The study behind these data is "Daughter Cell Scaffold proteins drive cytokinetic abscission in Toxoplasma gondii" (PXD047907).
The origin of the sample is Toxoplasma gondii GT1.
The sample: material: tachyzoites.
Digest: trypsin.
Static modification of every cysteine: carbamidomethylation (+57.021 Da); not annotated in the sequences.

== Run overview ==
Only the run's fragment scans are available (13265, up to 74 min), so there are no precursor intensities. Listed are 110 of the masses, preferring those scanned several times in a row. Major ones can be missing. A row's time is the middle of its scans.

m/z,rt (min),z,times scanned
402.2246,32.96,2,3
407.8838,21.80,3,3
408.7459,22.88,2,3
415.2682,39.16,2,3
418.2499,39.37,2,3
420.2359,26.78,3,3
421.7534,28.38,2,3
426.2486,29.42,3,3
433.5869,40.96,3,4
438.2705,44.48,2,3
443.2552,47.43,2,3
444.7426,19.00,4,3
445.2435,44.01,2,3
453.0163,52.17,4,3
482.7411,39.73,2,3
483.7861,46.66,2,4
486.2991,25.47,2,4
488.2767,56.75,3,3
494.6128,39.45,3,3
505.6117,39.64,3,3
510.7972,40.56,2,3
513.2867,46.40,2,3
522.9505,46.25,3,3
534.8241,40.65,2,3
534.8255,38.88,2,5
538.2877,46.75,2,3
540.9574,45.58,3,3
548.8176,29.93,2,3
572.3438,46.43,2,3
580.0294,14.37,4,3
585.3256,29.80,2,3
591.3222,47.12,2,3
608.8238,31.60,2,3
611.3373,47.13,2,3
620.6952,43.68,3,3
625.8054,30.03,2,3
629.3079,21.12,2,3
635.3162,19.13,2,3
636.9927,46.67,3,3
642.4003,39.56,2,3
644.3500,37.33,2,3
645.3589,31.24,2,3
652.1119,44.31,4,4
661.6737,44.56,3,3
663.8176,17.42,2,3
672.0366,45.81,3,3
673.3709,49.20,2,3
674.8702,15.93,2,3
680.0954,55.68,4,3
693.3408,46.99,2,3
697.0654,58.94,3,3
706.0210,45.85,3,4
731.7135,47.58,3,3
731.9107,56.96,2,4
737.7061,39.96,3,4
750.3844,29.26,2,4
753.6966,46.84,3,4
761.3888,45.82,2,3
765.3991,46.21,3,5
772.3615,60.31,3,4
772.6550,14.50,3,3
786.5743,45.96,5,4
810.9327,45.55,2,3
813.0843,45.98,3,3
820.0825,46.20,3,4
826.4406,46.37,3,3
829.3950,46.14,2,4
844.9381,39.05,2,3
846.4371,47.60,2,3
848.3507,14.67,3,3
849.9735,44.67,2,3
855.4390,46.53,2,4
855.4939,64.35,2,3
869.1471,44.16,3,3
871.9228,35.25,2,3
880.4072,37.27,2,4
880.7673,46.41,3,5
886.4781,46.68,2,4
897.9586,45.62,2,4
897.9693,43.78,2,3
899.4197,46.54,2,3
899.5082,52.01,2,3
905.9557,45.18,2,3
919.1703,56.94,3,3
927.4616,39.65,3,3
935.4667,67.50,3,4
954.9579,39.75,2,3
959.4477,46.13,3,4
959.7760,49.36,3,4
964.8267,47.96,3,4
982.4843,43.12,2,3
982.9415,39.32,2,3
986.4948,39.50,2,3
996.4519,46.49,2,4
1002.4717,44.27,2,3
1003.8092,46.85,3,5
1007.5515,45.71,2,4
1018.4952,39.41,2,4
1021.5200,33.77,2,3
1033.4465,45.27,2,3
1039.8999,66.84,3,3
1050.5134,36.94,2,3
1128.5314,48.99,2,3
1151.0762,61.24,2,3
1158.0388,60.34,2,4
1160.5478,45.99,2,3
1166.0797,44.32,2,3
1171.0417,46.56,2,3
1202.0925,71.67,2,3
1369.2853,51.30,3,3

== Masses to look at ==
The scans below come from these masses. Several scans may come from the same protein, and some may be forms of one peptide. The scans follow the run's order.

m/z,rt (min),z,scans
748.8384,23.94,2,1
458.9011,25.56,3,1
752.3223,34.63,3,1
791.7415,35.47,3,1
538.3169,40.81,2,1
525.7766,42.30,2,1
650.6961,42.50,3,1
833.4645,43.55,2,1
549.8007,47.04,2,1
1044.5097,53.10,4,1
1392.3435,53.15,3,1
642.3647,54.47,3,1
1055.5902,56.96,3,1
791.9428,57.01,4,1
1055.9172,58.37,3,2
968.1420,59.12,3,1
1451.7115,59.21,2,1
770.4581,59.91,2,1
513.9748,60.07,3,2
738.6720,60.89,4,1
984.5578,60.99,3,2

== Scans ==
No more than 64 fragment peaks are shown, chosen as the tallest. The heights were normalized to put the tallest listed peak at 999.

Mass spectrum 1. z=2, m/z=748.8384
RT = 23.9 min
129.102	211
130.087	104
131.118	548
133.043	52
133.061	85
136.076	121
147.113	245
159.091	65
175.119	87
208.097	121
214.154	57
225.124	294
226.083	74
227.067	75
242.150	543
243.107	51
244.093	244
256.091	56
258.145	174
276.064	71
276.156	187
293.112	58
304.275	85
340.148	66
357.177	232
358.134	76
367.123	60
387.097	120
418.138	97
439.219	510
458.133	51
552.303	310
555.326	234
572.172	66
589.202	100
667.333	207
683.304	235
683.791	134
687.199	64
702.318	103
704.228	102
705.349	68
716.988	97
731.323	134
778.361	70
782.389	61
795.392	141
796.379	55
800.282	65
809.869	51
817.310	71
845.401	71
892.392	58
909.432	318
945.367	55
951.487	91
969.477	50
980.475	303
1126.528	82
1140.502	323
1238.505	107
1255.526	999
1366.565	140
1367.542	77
Fragment annotation: 1255.53 (y10); 242.15 (b2); 439.22 (y3); 1140.50 (y9); 909.43 (y7); 552.30 (y4); 980.48 (y8); 225.12 (b2-NH3); 147.11 (y1); 244.09 (internal-QD); 357.18 (b3); 129.10 (y1-H2O); 667.33 (y5); 276.16 (y2); 258.15 (y2-H2O); 795.39 (y6); 1366.57 (y11-NH3); 136.08 (imm. Y); 1238.51 (y10-NH3); 130.09 (y1-NH3); 358.13 (internal-NQD); 276.06 (internal-DC); 778.36 (y6-NH3); 340.15 (b3-NH3); 293.11 (internal-YE); 214.15 (a2); 945.37 (b8); 133.04 (imm. C(cam)); 243.11 (internal-NQ)
Suggested sequence: LQDCANQDIYEK (prob. 0.99)

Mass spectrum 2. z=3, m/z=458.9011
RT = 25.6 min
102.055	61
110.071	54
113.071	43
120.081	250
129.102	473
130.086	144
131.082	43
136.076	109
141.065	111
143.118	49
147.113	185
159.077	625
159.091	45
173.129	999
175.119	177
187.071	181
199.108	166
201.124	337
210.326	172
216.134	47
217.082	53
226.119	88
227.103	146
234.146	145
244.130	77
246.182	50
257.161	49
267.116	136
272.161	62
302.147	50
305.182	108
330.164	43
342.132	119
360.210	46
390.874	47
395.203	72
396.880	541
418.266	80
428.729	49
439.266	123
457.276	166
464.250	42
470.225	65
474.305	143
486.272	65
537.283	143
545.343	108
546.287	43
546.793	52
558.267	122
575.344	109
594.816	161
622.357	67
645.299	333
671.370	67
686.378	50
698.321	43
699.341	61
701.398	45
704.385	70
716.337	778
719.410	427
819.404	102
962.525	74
Fragment annotation: 159.08 (a2); 396.88 (y11^3); 129.10 (y1-H2O); 719.41 (y7); 201.12 (y4-NH3^2); 120.08 (imm. F); 147.11 (y1); 187.07 (b2); 594.82 (y11^2); 234.15 (y2); 130.09 (y1-NH3); 537.28 (y10-H2O^2); 342.13 (internal-PED); 305.18 (y3); 418.27 (y4); 962.53 (y9); 622.36 (y6); 470.23 (internal-PEDK); 486.27 (internal-PGFLA); 272.16 (internal-LAS); 102.06 (imm. E); 546.79 (y10^2+i); 302.15 (internal-PGF); 216.13 (y2-H2O); 360.21 (y7^2); 701.40 (y7-H2O); 546.29 (y10^2)
Suggested sequence: DAPEDKPGFLASK (prob. 0.99)

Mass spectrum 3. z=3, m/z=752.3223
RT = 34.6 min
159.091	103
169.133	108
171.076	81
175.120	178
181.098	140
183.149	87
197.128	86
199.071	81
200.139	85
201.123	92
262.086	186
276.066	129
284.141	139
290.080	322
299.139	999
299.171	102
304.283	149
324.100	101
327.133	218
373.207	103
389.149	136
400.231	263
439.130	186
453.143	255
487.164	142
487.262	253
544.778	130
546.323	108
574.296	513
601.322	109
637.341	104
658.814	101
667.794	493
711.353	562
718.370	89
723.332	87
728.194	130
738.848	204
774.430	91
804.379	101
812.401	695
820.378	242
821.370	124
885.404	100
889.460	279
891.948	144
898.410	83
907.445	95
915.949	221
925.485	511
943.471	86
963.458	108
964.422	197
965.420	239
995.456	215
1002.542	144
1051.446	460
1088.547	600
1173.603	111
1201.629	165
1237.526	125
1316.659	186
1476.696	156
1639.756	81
Fragment annotation: 299.14 (a2); 812.40 (y8); 1088.55 (y10); 711.35 (y7); 574.30 (y6); 925.49 (y9); 290.08 (internal-CE); 400.23 (y4); 453.14 (internal-YCE); 487.26 (y5); 820.38 (y14^2); 327.13 (b2); 738.85 (y13^2); 439.13 (internal-YCD); 1316.66 (y12); 262.09 (internal-CE-CO); 175.12 (y1); 1201.63 (y11); 1476.70 (y13); 487.16 (b3); 389.15 (internal-CDI); 544.78 (y10^2); 276.07 (internal-CD); 601.32 (y11^2); 324.10 (internal-YC); 1639.76 (y14)
Suggested sequence: YYCEYCDIYLTHSSPAGR (prob. 0.99)

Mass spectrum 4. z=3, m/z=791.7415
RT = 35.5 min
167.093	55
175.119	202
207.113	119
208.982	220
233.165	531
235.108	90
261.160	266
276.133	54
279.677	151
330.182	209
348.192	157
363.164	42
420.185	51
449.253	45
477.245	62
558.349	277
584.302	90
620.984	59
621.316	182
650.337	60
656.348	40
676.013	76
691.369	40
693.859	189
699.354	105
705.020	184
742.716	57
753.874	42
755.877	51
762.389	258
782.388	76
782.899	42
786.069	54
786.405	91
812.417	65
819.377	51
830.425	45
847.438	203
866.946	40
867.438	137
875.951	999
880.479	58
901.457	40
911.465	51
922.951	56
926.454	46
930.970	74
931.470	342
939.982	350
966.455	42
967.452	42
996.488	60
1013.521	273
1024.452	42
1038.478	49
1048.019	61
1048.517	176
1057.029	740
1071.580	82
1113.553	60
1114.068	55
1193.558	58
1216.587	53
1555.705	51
Fragment annotation: 875.95 (y16^2); 1057.03 (y19^2); 233.17 (a2); 939.98 (y17^2); 931.47 (y17-NH3^2); 558.35 (y4); 1013.52 (y18^2); 261.16 (b2); 762.39 (y13^2); 330.18 (b3-H2O); 847.44 (y15^2); 175.12 (y1); 693.86 (y12^2); 705.02 (y19^3); 1048.52 (y19-NH3^2); 348.19 (b3); 279.68 (y4^2); 867.44 (y16-NH3^2); 207.11 (internal-SF-CO); 786.41 (p-NH3^3+i); 235.11 (internal-SF); 676.01 (y18^3); 782.39 (y14-NH3^2); 930.97 (y17-H2O^2); 477.25 (b4-H2O); 1048.02 (y19-H2O^2); 650.34 (y11^2); 742.72 (y20^3); 786.07 (p-NH3^3); 276.13 (internal-FQ); 420.19 (internal-SFQG); 449.25 (y7-H2O^2); 753.87 (y13-NH3^2); 363.16 (internal-SFQ); 656.35 (y5-NH3); 866.95 (y16-H2O^2)
Suggested sequence: FLSFQGLGHSANAQELDQVRR (prob. 0.99)

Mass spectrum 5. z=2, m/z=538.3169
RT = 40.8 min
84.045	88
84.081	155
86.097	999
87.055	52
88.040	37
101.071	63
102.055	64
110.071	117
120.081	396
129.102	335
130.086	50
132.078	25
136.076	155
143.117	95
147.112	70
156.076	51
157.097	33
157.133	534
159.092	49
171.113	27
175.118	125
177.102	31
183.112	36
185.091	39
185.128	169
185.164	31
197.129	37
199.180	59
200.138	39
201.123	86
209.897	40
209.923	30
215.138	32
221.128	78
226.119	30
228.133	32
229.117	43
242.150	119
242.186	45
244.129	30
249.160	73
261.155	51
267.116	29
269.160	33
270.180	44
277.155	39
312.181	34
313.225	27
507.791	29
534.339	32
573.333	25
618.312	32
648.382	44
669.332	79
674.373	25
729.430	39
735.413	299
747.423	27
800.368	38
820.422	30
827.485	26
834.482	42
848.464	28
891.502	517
Fragment annotation: 86.10 (imm. L/I); 157.13 (a2); 891.50 (y8); 120.08 (imm. F); 129.10 (internal-GV-CO); 735.41 (y6); 185.13 (b2); 175.12 (y1); 242.15 (b3); 143.12 (internal-IG-CO); 87.06 (imm. N); 648.38 (y5); 270.18 (internal-IGV); 834.48 (y7); 157.10 (internal-GV); 534.34 (y4); 244.13 (internal-GVS); 226.12 (internal-GVS-H2O); 171.11 (internal-IG)
Suggested sequence: AIGVSNFLVR (prob. 0.99)

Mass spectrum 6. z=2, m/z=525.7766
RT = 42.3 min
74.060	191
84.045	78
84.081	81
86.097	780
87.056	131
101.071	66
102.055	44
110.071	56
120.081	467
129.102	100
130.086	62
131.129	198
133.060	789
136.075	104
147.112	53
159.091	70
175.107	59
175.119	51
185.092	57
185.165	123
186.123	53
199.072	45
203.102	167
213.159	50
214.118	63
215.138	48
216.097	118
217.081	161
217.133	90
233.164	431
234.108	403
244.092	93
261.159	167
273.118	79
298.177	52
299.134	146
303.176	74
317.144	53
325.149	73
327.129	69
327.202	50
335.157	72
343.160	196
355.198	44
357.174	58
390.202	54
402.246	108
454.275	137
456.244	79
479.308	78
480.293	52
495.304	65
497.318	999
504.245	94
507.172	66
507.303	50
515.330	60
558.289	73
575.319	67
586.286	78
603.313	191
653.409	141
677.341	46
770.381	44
Fragment annotation: 133.06 (y1); 86.10 (imm. L/I); 120.08 (imm. F); 233.16 (a2); 234.11 (y2); 343.16 (internal-ENV); 74.06 (imm. T); 603.31 (b5); 261.16 (b2); 203.10 (internal-TT); 217.08 (y2-NH3); 87.06 (imm. N); 185.17 (internal-VL-CO); 216.10 (y2-H2O); 504.25 (b4); 244.09 (internal-EN); 456.24 (internal-IENV); 84.05 (imm. E-H2O); 586.29 (b5-NH3); 325.15 (internal-ENV-H2O); 335.16 (y3); 575.32 (a5); 214.12 (internal-NV); 175.11 (internal-TT-CO); 357.17 (internal-IEN); 185.09 (internal-TT-H2O); 390.20 (b3); 317.14 (y3-H2O); 186.12 (internal-NV-CO); 213.16 (internal-VL); 327.20 (internal-NVL); 215.14 (internal-LT); 102.06 (imm. E)
Suggested sequence: FIENVLTTN (prob. 0.99)

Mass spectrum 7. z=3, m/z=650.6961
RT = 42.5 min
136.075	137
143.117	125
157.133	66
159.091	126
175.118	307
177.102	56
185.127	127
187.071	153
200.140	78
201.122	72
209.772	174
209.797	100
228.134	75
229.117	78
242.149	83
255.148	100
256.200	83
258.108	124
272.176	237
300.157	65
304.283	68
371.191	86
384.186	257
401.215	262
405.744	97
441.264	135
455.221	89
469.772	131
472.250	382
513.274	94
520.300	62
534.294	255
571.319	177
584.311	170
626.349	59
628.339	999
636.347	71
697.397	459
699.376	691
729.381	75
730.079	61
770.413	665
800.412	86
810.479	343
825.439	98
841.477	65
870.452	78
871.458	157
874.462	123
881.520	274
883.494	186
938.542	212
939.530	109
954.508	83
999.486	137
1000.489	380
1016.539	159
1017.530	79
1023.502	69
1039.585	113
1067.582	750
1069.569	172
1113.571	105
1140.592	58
Fragment annotation: 628.34 (y6); 1067.58 (b10); 699.38 (y7); 770.41 (y8); 697.40 (b6); 472.25 (y4); 810.48 (b7); 175.12 (y1); 881.52 (b8); 401.22 (y3); 384.19 (y3-NH3); 534.29 (b10^2); 938.54 (b9); 883.49 (y9); 571.32 (y5); 1069.57 (y11); 584.31 (b5); 187.07 (internal-DA); 441.26 (b8^2); 469.77 (b9^2); 185.13 (internal-AI); 258.11 (internal-AGE); 1039.59 (a10); 405.74 (b7^2); 513.27 (b4); 455.22 (y4-NH3); 371.19 (internal-LAGE); 242.15 (internal-LAG); 229.12 (internal-ID); 228.13 (internal-AGV); 201.12 (internal-ID-CO); 157.13 (internal-AI-CO); 626.35 (b12^2); 1140.59 (y12)
Suggested sequence: QRIDAILAGELAAGVAPER (prob. 0.98)

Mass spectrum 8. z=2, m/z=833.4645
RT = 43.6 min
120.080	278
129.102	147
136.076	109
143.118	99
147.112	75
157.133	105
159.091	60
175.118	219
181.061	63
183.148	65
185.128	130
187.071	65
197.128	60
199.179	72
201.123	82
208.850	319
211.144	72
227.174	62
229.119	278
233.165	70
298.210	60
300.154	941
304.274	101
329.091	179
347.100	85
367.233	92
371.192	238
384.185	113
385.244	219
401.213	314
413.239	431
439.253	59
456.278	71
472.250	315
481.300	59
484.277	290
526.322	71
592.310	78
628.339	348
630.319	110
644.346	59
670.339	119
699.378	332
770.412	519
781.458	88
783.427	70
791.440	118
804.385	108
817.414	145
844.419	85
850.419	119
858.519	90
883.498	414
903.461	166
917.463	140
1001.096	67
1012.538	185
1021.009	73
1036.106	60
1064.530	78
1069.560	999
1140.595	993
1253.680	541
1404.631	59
Against scan 7, the neutral mass is about 284.15 Da lighter. The peaks in common include that scan's y3, y4, y6, y7, y8, y9, y11 and y12. Shifted by that mass: scan 7's b4 to 229.12 (b2 here), b5 to 300.15 (b3 here), b6 to 413.24 (b4 here), b7 to 526.32 (b5 here), b10 to 783.43 (b8 here).
Fragment annotation: 1069.56 (y11); 1140.60 (y12); 300.15 (b3); 1253.68 (y13); 770.41 (y8); 413.24 (b4); 883.50 (y9); 628.34 (y6); 699.38 (y7); 472.25 (y4); 401.21 (y3); 229.12 (b2); 371.19 (internal-LAGE); 385.24 (a4); 175.12 (y1); 1012.54 (y10); 185.13 (internal-AI); 384.19 (y3-NH3); 157.13 (internal-AI-CO); 201.12 (a2); 199.18 (internal-IL-CO); 526.32 (b5); 783.43 (b8); 187.07 (internal-DA); 227.17 (internal-IL); 298.21 (internal-AIL)
Suggested sequence: IDAILAGELAAGVAPER (prob. 0.99)

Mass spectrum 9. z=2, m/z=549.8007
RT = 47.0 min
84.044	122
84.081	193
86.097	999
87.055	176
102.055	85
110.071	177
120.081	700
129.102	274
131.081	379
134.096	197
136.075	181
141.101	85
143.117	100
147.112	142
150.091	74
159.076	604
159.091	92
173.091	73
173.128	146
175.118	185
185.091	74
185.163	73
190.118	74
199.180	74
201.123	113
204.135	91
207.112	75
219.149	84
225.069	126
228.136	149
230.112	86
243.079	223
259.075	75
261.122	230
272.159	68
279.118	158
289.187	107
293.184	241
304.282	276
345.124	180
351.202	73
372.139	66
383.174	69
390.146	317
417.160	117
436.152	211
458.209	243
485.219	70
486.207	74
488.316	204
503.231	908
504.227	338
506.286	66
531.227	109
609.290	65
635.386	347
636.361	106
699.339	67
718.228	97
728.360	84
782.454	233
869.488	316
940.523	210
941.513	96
Fragment annotation: 86.10 (imm. L/I); 120.08 (imm. F); 159.08 (b2); 131.08 (a2); 635.39 (y5); 869.49 (y7); 782.45 (y6); 940.52 (y8); 488.32 (y4); 175.12 (y1); 230.11 (b3); 506.29 (y9^2)
Suggested sequence: SAASFFSLLR (prob. 0.99)

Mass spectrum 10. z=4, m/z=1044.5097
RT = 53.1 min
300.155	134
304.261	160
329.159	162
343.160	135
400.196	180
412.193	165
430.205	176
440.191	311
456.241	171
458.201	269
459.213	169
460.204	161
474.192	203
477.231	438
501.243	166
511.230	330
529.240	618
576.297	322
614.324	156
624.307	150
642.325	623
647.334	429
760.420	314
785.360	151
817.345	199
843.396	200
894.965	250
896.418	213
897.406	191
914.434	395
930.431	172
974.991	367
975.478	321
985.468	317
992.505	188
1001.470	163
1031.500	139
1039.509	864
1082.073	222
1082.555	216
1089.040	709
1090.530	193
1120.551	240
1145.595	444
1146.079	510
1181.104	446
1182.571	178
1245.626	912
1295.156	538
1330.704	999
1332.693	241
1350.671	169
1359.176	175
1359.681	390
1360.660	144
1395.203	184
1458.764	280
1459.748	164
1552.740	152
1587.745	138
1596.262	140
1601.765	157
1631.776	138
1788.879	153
Fragment annotation: 1330.70 (y12); 1245.63 (y22^2); 1039.51 (y18^2); 1089.04 (y19^2); 642.33 (b6); 529.24 (b5); 1295.16 (y23^2); 1181.10 (y21^2); 1145.60 (y20^2); 477.23 (y4); 647.33 (y6); 914.43 (b9); 1359.68 (y24^2+i); 974.99 (y17^2); 511.23 (b5-H2O); 576.30 (y5); 985.47 (b10); 760.42 (y7); 440.19 (b4-H2O); 458.20 (b4); 894.97 (y16^2); 1120.55 (y10); 896.42 (b9-H2O); 843.40 (b8); 897.41 (b9-NH3); 400.20 (internal-AAWA); 430.21 (a4); 1359.18 (y24^2); 1350.67 (y24-NH3^2); 459.21 (y4-H2O); 501.24 (a5); 329.16 (internal-AAW); 460.20 (y4-NH3); 624.31 (b6-H2O); 343.16 (internal-VQD); 300.16 (internal-VEA)
Suggested sequence: EAAWAISNAASGGSNAQVEALVECGCIKPLCSLLAVQDSK (prob. 0.99)

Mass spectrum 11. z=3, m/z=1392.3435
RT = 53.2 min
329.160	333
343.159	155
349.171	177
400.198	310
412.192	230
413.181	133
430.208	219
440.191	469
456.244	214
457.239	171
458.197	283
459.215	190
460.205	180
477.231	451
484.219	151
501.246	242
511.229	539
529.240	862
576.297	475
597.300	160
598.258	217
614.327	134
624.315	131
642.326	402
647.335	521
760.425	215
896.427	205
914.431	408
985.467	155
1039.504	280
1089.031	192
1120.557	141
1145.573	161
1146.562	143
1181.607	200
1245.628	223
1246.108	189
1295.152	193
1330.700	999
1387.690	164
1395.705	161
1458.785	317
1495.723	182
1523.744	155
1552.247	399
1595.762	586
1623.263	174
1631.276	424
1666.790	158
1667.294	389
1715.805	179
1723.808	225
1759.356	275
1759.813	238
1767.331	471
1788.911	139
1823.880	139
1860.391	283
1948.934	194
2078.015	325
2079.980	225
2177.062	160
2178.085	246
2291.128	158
The same neutral mass as scan 10, at another charge and at about the same time. The peaks in common include that scan's y7, y10, y12, y18^2, y19^2, y20^2, y22^2 and y23^2.
Fragment annotation: 1330.70 (y12); 529.24 (b5); 1595.76 (y30^2); 511.23 (b5-H2O); 647.34 (y6); 576.30 (y5); 1767.33 (y34^2); 440.19 (b4-H2O); 477.23 (y4); 1631.28 (y31^2); 914.43 (b9); 642.33 (b6); 1552.25 (y29^2); 1667.29 (y32^2+i); 329.16 (internal-AAW); 2078.02 (y18); 1458.79 (y13); 400.20 (internal-AAWA); 458.20 (b4); 1039.50 (y18^2); 501.25 (a5); 1723.81 (y33^2); 2079.98 (b22-H2O); 1245.63 (y22^2); 430.21 (a4); 760.43 (y7); 896.43 (b9-H2O); 1948.93 (y17); 1295.15 (y23^2); 1089.03 (y19^2); 459.22 (y4-H2O); 460.21 (y4-NH3); 349.17 (y3); 1145.57 (y20^2); 2177.06 (y19); 1666.79 (y32^2); 1523.74 (y28^2); 985.47 (b10); 343.16 (internal-VQD); 1120.56 (y10); 1788.91 (y16); 1823.88 (y35^2); 614.33 (a6); 624.32 (b6-H2O)
Suggested sequence: EAAWAISNAASGGSNAQVEALVECGCIKPLCSLLAVQDSK (prob. 0.99)

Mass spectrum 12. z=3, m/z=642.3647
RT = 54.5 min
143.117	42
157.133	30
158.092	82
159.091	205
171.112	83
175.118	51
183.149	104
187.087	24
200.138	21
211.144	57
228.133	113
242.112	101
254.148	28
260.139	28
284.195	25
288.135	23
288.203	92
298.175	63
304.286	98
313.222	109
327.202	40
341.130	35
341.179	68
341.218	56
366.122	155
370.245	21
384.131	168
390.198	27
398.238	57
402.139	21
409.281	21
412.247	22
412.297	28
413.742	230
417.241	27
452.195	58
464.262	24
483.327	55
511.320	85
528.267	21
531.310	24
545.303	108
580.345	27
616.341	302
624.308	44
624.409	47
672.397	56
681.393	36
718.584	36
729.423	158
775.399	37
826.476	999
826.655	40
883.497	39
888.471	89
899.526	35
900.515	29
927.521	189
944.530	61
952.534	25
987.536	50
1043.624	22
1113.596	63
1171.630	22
Fragment annotation: 826.48 (y7); 616.34 (y5); 413.74 (y7^2); 159.09 (imm. W); 927.52 (y8); 729.42 (y6); 228.13 (b3); 313.22 (a4); 545.30 (y4); 183.15 (internal-PL-CO); 288.20 (y2); 511.32 (b6); 171.11 (b2); 158.09 (y1-NH3); 1113.60 (y9); 211.14 (internal-PL); 341.22 (b4); 483.33 (a6); 175.12 (y1); 624.41 (b7); 143.12 (a2); 327.20 (internal-GGIV); 260.14 (internal-TW-CO); 417.24 (y3); 284.20 (internal-IVA); 464.26 (y8^2); 288.14 (internal-TW); 200.14 (a3)
Suggested sequence: LGGIVALSTWTPLAQELR (prob. 0.99)

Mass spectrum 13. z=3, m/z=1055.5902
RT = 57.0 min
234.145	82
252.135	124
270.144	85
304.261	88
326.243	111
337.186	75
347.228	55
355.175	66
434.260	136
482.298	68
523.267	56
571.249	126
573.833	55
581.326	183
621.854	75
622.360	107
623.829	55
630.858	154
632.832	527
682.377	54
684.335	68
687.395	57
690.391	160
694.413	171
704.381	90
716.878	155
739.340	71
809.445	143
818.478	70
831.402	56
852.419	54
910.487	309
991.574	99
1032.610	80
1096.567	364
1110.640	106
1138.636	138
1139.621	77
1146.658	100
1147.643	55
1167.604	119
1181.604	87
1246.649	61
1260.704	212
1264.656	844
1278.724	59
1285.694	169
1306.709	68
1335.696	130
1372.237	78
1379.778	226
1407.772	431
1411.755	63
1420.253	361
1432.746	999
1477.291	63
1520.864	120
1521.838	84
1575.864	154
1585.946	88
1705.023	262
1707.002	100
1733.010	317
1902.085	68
Fragment annotation: 1432.75 (y13); 1264.66 (y11); 632.83 (y11^2); 1096.57 (y9); 1420.25 (y27^2); 1733.01 (b17); 910.49 (y8); 1705.02 (a17); 581.33 (y5); 694.41 (y6); 1285.69 (y24^2); 716.88 (y13^2); 809.45 (y7); 434.26 (y4); 1335.70 (y12); 571.25 (internal-PAWTD); 252.14 (internal-PTA-H2O); 1167.60 (y10); 326.24 (b3); 1585.95 (b16); 270.14 (internal-PTA); 234.15 (y2); 337.19 (internal-PAPA); 684.34 (internal-PAWTDI); 355.18 (internal-PAW); 1411.76 (y27-NH3^2); 1246.65 (y11-H2O); 523.27 (internal-PAPAW); 623.83 (y11-H2O^2); 347.23 (y3)
Suggested sequence: VILPTAPVRPVTLNGGFPAPAWTDIFSLSK (prob. 0.99)

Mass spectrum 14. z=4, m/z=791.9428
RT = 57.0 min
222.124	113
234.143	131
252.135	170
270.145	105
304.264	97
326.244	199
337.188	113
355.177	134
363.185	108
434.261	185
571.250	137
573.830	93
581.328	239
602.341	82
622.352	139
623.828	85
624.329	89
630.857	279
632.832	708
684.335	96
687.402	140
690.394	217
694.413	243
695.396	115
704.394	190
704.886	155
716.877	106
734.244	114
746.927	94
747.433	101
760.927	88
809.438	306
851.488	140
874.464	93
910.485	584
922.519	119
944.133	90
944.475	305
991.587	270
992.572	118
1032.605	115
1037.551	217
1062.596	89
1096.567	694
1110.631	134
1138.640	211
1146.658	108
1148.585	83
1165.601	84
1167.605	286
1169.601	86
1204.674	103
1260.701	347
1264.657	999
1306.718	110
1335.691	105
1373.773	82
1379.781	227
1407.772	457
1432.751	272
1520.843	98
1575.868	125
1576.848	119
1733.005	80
Same neutral mass as scan 13, at another charge and at about the same time. Shared peaks include that scan's y8, y9, y10, y11, y11^2, y12, y13 and y13^2.
Fragment annotation: 1264.66 (y11); 632.83 (y11^2); 1096.57 (y9); 910.49 (y8); 809.44 (y7); 1167.61 (y10); 1432.75 (y13); 694.41 (y6); 581.33 (y5); 326.24 (b3); 434.26 (y4); 252.14 (internal-PTA-H2O); 571.25 (internal-PAWTD); 355.18 (internal-PAW); 234.14 (y2); 337.19 (internal-PAPA); 716.88 (y13^2); 1335.69 (y12); 270.15 (internal-PTA); 684.34 (internal-PAWTDI); 624.33 (y11-H2O^2+i); 623.83 (y11-H2O^2); 1733.01 (b17)
Suggested sequence: VILPTAPVRPVTLNGGFPAPAWTDIFSLSK (prob. 0.90)

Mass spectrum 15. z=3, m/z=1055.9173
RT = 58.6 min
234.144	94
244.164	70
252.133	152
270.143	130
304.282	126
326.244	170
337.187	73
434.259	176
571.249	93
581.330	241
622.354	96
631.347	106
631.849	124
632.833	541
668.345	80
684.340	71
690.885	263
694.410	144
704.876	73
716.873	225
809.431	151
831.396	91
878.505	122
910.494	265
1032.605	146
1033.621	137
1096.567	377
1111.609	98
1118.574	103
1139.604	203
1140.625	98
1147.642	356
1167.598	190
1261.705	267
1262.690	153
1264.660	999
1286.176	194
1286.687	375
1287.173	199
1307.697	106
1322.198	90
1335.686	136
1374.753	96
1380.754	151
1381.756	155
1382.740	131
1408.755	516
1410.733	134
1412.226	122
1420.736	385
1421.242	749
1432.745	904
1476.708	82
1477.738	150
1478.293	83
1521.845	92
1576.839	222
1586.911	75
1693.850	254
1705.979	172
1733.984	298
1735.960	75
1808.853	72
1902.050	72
Compared with scan 13, the neutral mass is about 0.98 Da heavier. The peaks in common include scan 13's y8, y9, y10, y11, y11^2, y12, y13 and y13^2. Shifted by that mass, divided by the ion's charge: scan 13's b16 to 1586.91, b17 to 1733.98, y24^2 to 1286.18, y27^2 to 1420.74.
Fragment annotation: 1264.66 (y11); 1432.75 (y13); 1421.24 (y27^2+i); 632.83 (y11^2); 1420.74 (y27^2); 1096.57 (y9); 1286.69 (y24^2+i); 1733.98 (b17); 910.49 (y8); 1693.85 (y16); 581.33 (y5); 716.87 (y13^2); 1286.18 (y24^2); 1167.60 (y10); 434.26 (y4); 326.24 (b3); 252.13 (internal-PTA-H2O); 809.43 (y7); 694.41 (y6); 1335.69 (y12); 270.14 (internal-PTA); 1412.23 (y27-NH3^2); 234.14 (y2); 571.25 (internal-PAWTD); 668.35 (y12^2); 1586.91 (b16); 337.19 (internal-PAPA); 1808.85 (y17); 1902.05 (b19)
Suggested sequence: VILPTAPVRPVTLN[Deamidated]GGFPAPAWTDIFSLSK (prob. 0.90)

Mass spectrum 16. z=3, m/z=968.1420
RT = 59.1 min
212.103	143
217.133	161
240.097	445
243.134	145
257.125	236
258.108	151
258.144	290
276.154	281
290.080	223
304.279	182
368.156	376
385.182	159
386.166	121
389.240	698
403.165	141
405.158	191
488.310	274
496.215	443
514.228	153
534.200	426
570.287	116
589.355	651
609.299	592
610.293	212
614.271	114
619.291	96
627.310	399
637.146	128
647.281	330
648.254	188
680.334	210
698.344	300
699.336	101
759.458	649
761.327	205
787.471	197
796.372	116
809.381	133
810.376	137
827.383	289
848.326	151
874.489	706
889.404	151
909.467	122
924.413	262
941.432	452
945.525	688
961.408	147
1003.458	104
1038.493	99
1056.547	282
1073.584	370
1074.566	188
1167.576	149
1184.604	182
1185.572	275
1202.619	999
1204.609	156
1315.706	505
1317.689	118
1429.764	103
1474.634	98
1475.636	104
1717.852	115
Fragment annotation: 1202.62 (y11); 874.49 (y8); 389.24 (y3); 945.53 (y9); 589.36 (y5); 759.46 (y7); 609.30 (b5-H2O); 1315.71 (y12); 941.43 (b8); 240.10 (b2-H2O); 496.22 (b4-H2O); 534.20 (internal-PFCE); 627.31 (b5); 368.16 (b3-H2O); 1073.58 (y10); 647.28 (internal-PFCEL); 698.34 (b6); 258.14 (y2-H2O); 827.38 (b7); 1056.55 (y10-NH3); 276.15 (y2); 1185.57 (b10); 488.31 (y4); 924.41 (b8-NH3); 257.13 (internal-QQ); 290.08 (internal-CE); 610.29 (b5-NH3); 680.33 (b6-H2O); 405.16 (internal-PFC); 1184.60 (y11-H2O); 385.18 (internal-QQQ); 514.23 (b4); 258.11 (b2); 243.13 (internal-EL); 212.10 (internal-NP); 403.17 (internal-CEL); 810.38 (b7-NH3); 809.38 (b7-H2O); 386.17 (b3); 1717.85 (y15); 1475.64 (b12+i); 1038.49 (b9); 1474.63 (b12)
Suggested sequence: EQQQLAENPFCELIEQADGITVIEK (prob. 0.99)

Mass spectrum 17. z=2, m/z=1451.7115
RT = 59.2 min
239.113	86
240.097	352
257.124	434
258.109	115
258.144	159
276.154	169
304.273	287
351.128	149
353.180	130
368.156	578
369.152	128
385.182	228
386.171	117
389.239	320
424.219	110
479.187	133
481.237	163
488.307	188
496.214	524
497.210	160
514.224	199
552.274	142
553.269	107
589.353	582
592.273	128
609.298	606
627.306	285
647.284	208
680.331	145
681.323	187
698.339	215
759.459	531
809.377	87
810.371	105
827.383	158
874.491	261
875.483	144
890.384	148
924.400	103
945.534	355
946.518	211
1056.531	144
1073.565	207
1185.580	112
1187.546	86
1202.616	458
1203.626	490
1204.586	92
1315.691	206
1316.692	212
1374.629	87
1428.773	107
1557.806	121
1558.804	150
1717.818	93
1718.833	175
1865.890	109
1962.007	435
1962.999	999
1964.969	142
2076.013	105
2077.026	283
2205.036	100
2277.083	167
The same neutral mass as scan 16, at another charge and at about the same time. Recurring here: scan 16's y4, y5, y7, y8, y9, y10, y11 and y12.
Fragment annotation: 1963.00 (y17+i); 609.30 (b5-H2O); 589.35 (y5); 368.16 (b3-H2O); 759.46 (y7); 496.21 (b4-H2O); 1203.63 (y11+i); 1202.62 (y11); 1962.01 (y17); 257.12 (internal-QQ); 945.53 (y9); 240.10 (b2-H2O); 389.24 (y3); 627.31 (b5); 874.49 (y8); 385.18 (internal-QQQ); 698.34 (b6); 1316.69 (y12+i); 647.28 (internal-PFCEL); 1073.57 (y10); 1315.69 (y12); 514.22 (b4); 488.31 (y4); 681.32 (b6-NH3); 276.15 (y2); 258.14 (y2-H2O); 827.38 (b7); 1558.80 (y14+i); 680.33 (b6-H2O); 1056.53 (y10-NH3); 1557.81 (y14); 386.17 (b3); 258.11 (b2); 1185.58 (y11-NH3); 1428.77 (y13); 810.37 (b7-NH3); 2076.01 (y18); 924.40 (b8-NH3); 2205.04 (y19); 809.38 (b7-H2O)
Suggested sequence: EQQQLAENPFCELIEQADGITVIEK (prob. 0.99)

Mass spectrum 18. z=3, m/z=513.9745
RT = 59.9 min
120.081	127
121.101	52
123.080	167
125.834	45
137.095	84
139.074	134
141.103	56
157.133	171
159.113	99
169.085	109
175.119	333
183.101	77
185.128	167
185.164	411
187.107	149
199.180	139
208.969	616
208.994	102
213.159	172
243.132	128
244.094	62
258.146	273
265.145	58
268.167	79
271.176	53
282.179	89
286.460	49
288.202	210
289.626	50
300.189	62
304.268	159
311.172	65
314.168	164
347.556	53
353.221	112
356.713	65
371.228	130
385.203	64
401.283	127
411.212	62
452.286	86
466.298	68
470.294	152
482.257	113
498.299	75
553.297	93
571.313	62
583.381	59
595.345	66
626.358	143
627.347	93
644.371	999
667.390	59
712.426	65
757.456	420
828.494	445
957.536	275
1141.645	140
Fragment annotation: 644.37 (y5); 828.49 (y7); 757.46 (y6); 185.16 (a2); 175.12 (y1); 957.54 (y8); 258.15 (internal-SVA); 288.20 (y2); 213.16 (b2); 157.13 (internal-AL-CO); 185.13 (internal-AL); 314.17 (internal-ALE); 470.29 (b5); 187.11 (internal-VS); 626.36 (y5-H2O); 1141.65 (y10); 371.23 (internal-SVAL); 243.13 (internal-LE); 401.28 (y3); 159.11 (internal-VS-CO); 627.35 (y5-NH3); 282.18 (b3-H2O); 452.29 (b5-H2O); 498.30 (y4-NH3); 712.43 (b7); 244.09 (internal-EN); 300.19 (b3); 583.38 (b6); 271.18 (y2-NH3)
Suggested sequence: IVSVALEALENILR (prob. 0.99)

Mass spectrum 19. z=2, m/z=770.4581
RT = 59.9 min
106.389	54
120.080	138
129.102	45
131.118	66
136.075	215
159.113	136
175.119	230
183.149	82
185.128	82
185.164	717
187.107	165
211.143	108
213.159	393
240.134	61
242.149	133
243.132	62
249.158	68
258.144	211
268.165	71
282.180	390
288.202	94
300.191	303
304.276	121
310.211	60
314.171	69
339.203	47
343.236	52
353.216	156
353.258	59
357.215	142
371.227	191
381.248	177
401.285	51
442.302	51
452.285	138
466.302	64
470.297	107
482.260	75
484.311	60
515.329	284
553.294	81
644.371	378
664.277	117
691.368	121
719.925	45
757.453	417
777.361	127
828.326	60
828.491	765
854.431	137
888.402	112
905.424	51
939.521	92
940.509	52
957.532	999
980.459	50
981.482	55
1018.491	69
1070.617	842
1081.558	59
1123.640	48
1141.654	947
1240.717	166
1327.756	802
The same neutral mass as scan 18, at another charge and at about the same time. The peaks in common include that scan's y1, y2, y3, y5, y6, y7, y8 and y10.
Fragment annotation: 957.53 (y8); 1141.65 (y10); 1070.62 (y9); 1327.76 (y12); 828.49 (y7); 185.16 (a2); 757.45 (y6); 213.16 (b2); 282.18 (b3-H2O); 644.37 (y5); 300.19 (b3); 515.33 (y4); 175.12 (y1); 258.14 (internal-SVA); 371.23 (internal-SVAL); 381.25 (b4-H2O); 1240.72 (y11); 187.11 (internal-VS); 357.22 (internal-VSVA); 452.29 (b5-H2O); 159.11 (internal-VS-CO); 470.30 (b5); 288.20 (y2); 939.52 (y8-H2O); 185.13 (internal-AL); 314.17 (internal-ALE); 243.13 (internal-LE); 240.13 (internal-SVA-H2O); 940.51 (y8-NH3); 401.29 (y3); 442.30 (a5); 1123.64 (y10-H2O)
Suggested sequence: IVSVALEALENILR (prob. 0.99)

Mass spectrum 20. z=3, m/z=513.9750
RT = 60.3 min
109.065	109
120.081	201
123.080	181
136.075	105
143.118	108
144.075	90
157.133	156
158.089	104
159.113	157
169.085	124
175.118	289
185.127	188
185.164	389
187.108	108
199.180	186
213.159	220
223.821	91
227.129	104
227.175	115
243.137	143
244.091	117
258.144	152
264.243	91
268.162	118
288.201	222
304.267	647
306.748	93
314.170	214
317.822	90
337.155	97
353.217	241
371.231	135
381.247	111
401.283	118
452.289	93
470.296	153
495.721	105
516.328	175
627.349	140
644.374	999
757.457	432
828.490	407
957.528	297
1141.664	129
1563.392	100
Same precursor as scan 18 and at about the same time. Recurring here: scan 18's y1, y2, y3, y5, y6, y7, y8 and y10.
Fragment annotation: 644.37 (y5); 757.46 (y6); 828.49 (y7); 185.16 (a2); 957.53 (y8); 175.12 (y1); 288.20 (y2); 213.16 (b2); 314.17 (internal-ALE); 185.13 (internal-AL); 199.18 (internal-IL-CO); 159.11 (internal-VS-CO); 157.13 (internal-AL-CO); 470.30 (b5); 258.14 (internal-SVA); 627.35 (y5-NH3); 1141.66 (y10); 401.28 (y3); 244.09 (internal-EN); 227.18 (internal-IL); 381.25 (b4-H2O); 187.11 (internal-VS); 158.09 (y1-NH3); 452.29 (b5-H2O)
Suggested sequence: IVSVALEALENILR (prob. 0.99)

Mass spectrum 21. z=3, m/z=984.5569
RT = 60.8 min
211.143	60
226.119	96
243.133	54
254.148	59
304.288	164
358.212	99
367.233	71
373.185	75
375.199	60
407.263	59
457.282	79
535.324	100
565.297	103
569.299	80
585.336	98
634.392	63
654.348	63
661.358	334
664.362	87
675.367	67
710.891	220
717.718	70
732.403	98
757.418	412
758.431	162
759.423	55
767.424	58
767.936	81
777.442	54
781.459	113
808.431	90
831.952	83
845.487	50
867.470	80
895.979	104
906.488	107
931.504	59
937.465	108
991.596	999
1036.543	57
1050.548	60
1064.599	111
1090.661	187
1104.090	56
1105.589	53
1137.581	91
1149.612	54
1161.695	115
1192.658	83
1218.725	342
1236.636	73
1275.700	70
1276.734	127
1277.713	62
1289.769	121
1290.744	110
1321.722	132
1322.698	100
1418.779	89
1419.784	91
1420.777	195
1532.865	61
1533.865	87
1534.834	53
Fragment annotation: 991.60 (y8); 757.42 (b7); 1218.73 (y11); 661.36 (b12^2); 710.89 (b13^2); 1420.78 (b13); 1090.66 (y9); 758.43 (b14-H2O^2); 1321.72 (b12); 1289.77 (y12); 1161.70 (y10); 781.46 (y6); 1064.60 (b10); 895.98 (b17^2); 565.30 (internal-PPIQE); 535.32 (y4); 358.21 (internal-PLF); 732.40 (internal-PLFVQF); 585.34 (internal-PLFVQ); 1419.78 (y13+i); 1418.78 (y13); 1533.87 (b14); 664.36 (internal-PPIQEV); 1192.66 (b11); 831.95 (b15^2); 867.47 (b16^2); 457.28 (internal-VPLF); 373.19 (internal-ESR); 367.23 (b4-H2O); 1275.70 (y23-NH3^2); 634.39 (y5); 211.14 (internal-PI); 375.20 (internal-FVQ); 407.26 (y3); 254.15 (b3-H2O); 931.50 (b18^2); 767.42 (b14^2); 243.13 (internal-IE)
Suggested sequence: ALSIESRPPIQEVIEAGAVPLFVQFLK (prob. 0.99)

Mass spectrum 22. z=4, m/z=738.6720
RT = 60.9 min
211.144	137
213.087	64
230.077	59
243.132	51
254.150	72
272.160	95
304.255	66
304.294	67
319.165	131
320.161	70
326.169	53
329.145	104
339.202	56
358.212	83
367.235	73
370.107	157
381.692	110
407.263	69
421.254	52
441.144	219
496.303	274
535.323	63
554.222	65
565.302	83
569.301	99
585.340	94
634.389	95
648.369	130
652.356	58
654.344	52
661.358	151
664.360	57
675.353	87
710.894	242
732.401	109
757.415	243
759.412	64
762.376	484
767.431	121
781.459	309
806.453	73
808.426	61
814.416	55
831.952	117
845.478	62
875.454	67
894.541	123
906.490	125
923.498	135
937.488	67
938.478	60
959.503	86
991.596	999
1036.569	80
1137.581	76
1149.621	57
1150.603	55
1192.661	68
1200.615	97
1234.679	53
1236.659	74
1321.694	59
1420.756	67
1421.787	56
The same neutral mass as scan 21, in a different charge state and at about the same time. Recurring here: that scan's b13^2, b14^2, b15^2, y3, y4, y5, y6 and y8.
Fragment annotation: 991.60 (y8); 781.46 (y6); 496.30 (y8^2); 757.42 (b7); 710.89 (b13^2); 661.36 (b12^2); 211.14 (internal-PI); 894.54 (y7); 767.43 (b14^2); 831.95 (b15^2); 732.40 (internal-PLFVQF); 329.15 (internal-EAGA); 634.39 (y5); 272.16 (b3); 585.34 (internal-PLFVQ); 358.21 (internal-PLF); 367.24 (b4-H2O); 254.15 (b3-H2O); 407.26 (y3); 1192.66 (b11); 1420.76 (b13); 535.32 (y4); 1321.69 (b12); 652.36 (b12-H2O^2); 664.36 (internal-PPIQEV); 339.20 (internal-PIQ); 243.13 (internal-IE)
Suggested sequence: ALSIESRPPIQEVIEAGAVPLFVQFLK (prob. 0.99)

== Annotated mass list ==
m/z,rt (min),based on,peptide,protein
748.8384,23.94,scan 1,LQDCANQDIYEK,Importin subunit alpha (A0A125YIC7)
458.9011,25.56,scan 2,DAPEDKPGFLASK,Phospholipase/carboxylesterase (S7W616)
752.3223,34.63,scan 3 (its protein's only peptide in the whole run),YYCEYCDIYLTHSSPAGR,U1 zinc finger protein (A0A125YKT8) (rests on one peptide)
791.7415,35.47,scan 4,FLSFQGLGHSANAQELDQVRR,Phospholipase/carboxylesterase (S7W616)
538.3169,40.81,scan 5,AIGVSNFLVR,Putative aldose reductase (S7V3L0)
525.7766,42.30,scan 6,FIENVLTTN,Phospholipase/carboxylesterase (S7W616)
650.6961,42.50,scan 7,QRIDAILAGELAAGVAPER,Phospholipase/carboxylesterase (S7W616)
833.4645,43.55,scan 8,IDAILAGELAAGVAPER,Phospholipase/carboxylesterase (S7W616)
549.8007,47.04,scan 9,SAASFFSLLR,Putative aldose reductase (S7V3L0)
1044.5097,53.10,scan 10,EAAWAISNAASGGSNAQVEALVECGCIKPLCSLLAVQDSK,Importin subunit alpha (A0A125YIC7)
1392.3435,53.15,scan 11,EAAWAISNAASGGSNAQVEALVECGCIKPLCSLLAVQDSK,Importin subunit alpha (A0A125YIC7)
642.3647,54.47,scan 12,LGGIVALSTWTPLAQELR,Phospholipase/carboxylesterase (S7W616)
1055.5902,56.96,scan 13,VILPTAPVRPVTLNGGFPAPAWTDIFSLSK,Phospholipase/carboxylesterase (S7W616)
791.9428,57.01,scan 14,VILPTAPVRPVTLNGGFPAPAWTDIFSLSK,Phospholipase/carboxylesterase (S7W616)
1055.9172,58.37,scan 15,VILPTAPVRPVTLN[Deamidated]GGFPAPAWTDIFSLSK,Phospholipase/carboxylesterase (S7W616)
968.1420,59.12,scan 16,EQQQLAENPFCELIEQADGITVIEK,Importin subunit alpha (A0A125YIC7)
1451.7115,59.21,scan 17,EQQQLAENPFCELIEQADGITVIEK,Importin subunit alpha (A0A125YIC7)
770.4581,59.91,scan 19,IVSVALEALENILR,Importin subunit alpha (A0A125YIC7)
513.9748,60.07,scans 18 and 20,IVSVALEALENILR,Importin subunit alpha (A0A125YIC7)
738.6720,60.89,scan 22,ALSIESRPPIQEVIEAGAVPLFVQFLK,Importin subunit alpha (A0A125YIC7)
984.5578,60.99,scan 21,ALSIESRPPIQEVIEAGAVPLFVQFLK,Importin subunit alpha (A0A125YIC7)

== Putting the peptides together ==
- Scans 1, 10, 11, 16, 17, 18, 19, 20, 21 and 22: 5 peptides of Importin subunit alpha (TGGT1_252290, A0A125YIC7). These scans cover residues 111-137, 400-453 and 460-496 of its 545 residues.
- Scans 2, 4, 6, 7, 8, 12, 13, 14 and 15: 7 peptides of Phospholipase/carboxylesterase (TGGT1_228290, S7W616). These scans cover residues 267-328, 352-369 and 462-491 of its 491 residues.
- Scans 5 and 9: 2 peptides of Putative aldose reductase (TGGT1_273920, S7V3L0). These scans cover residues 154-163 and 396-405 of its 537 residues.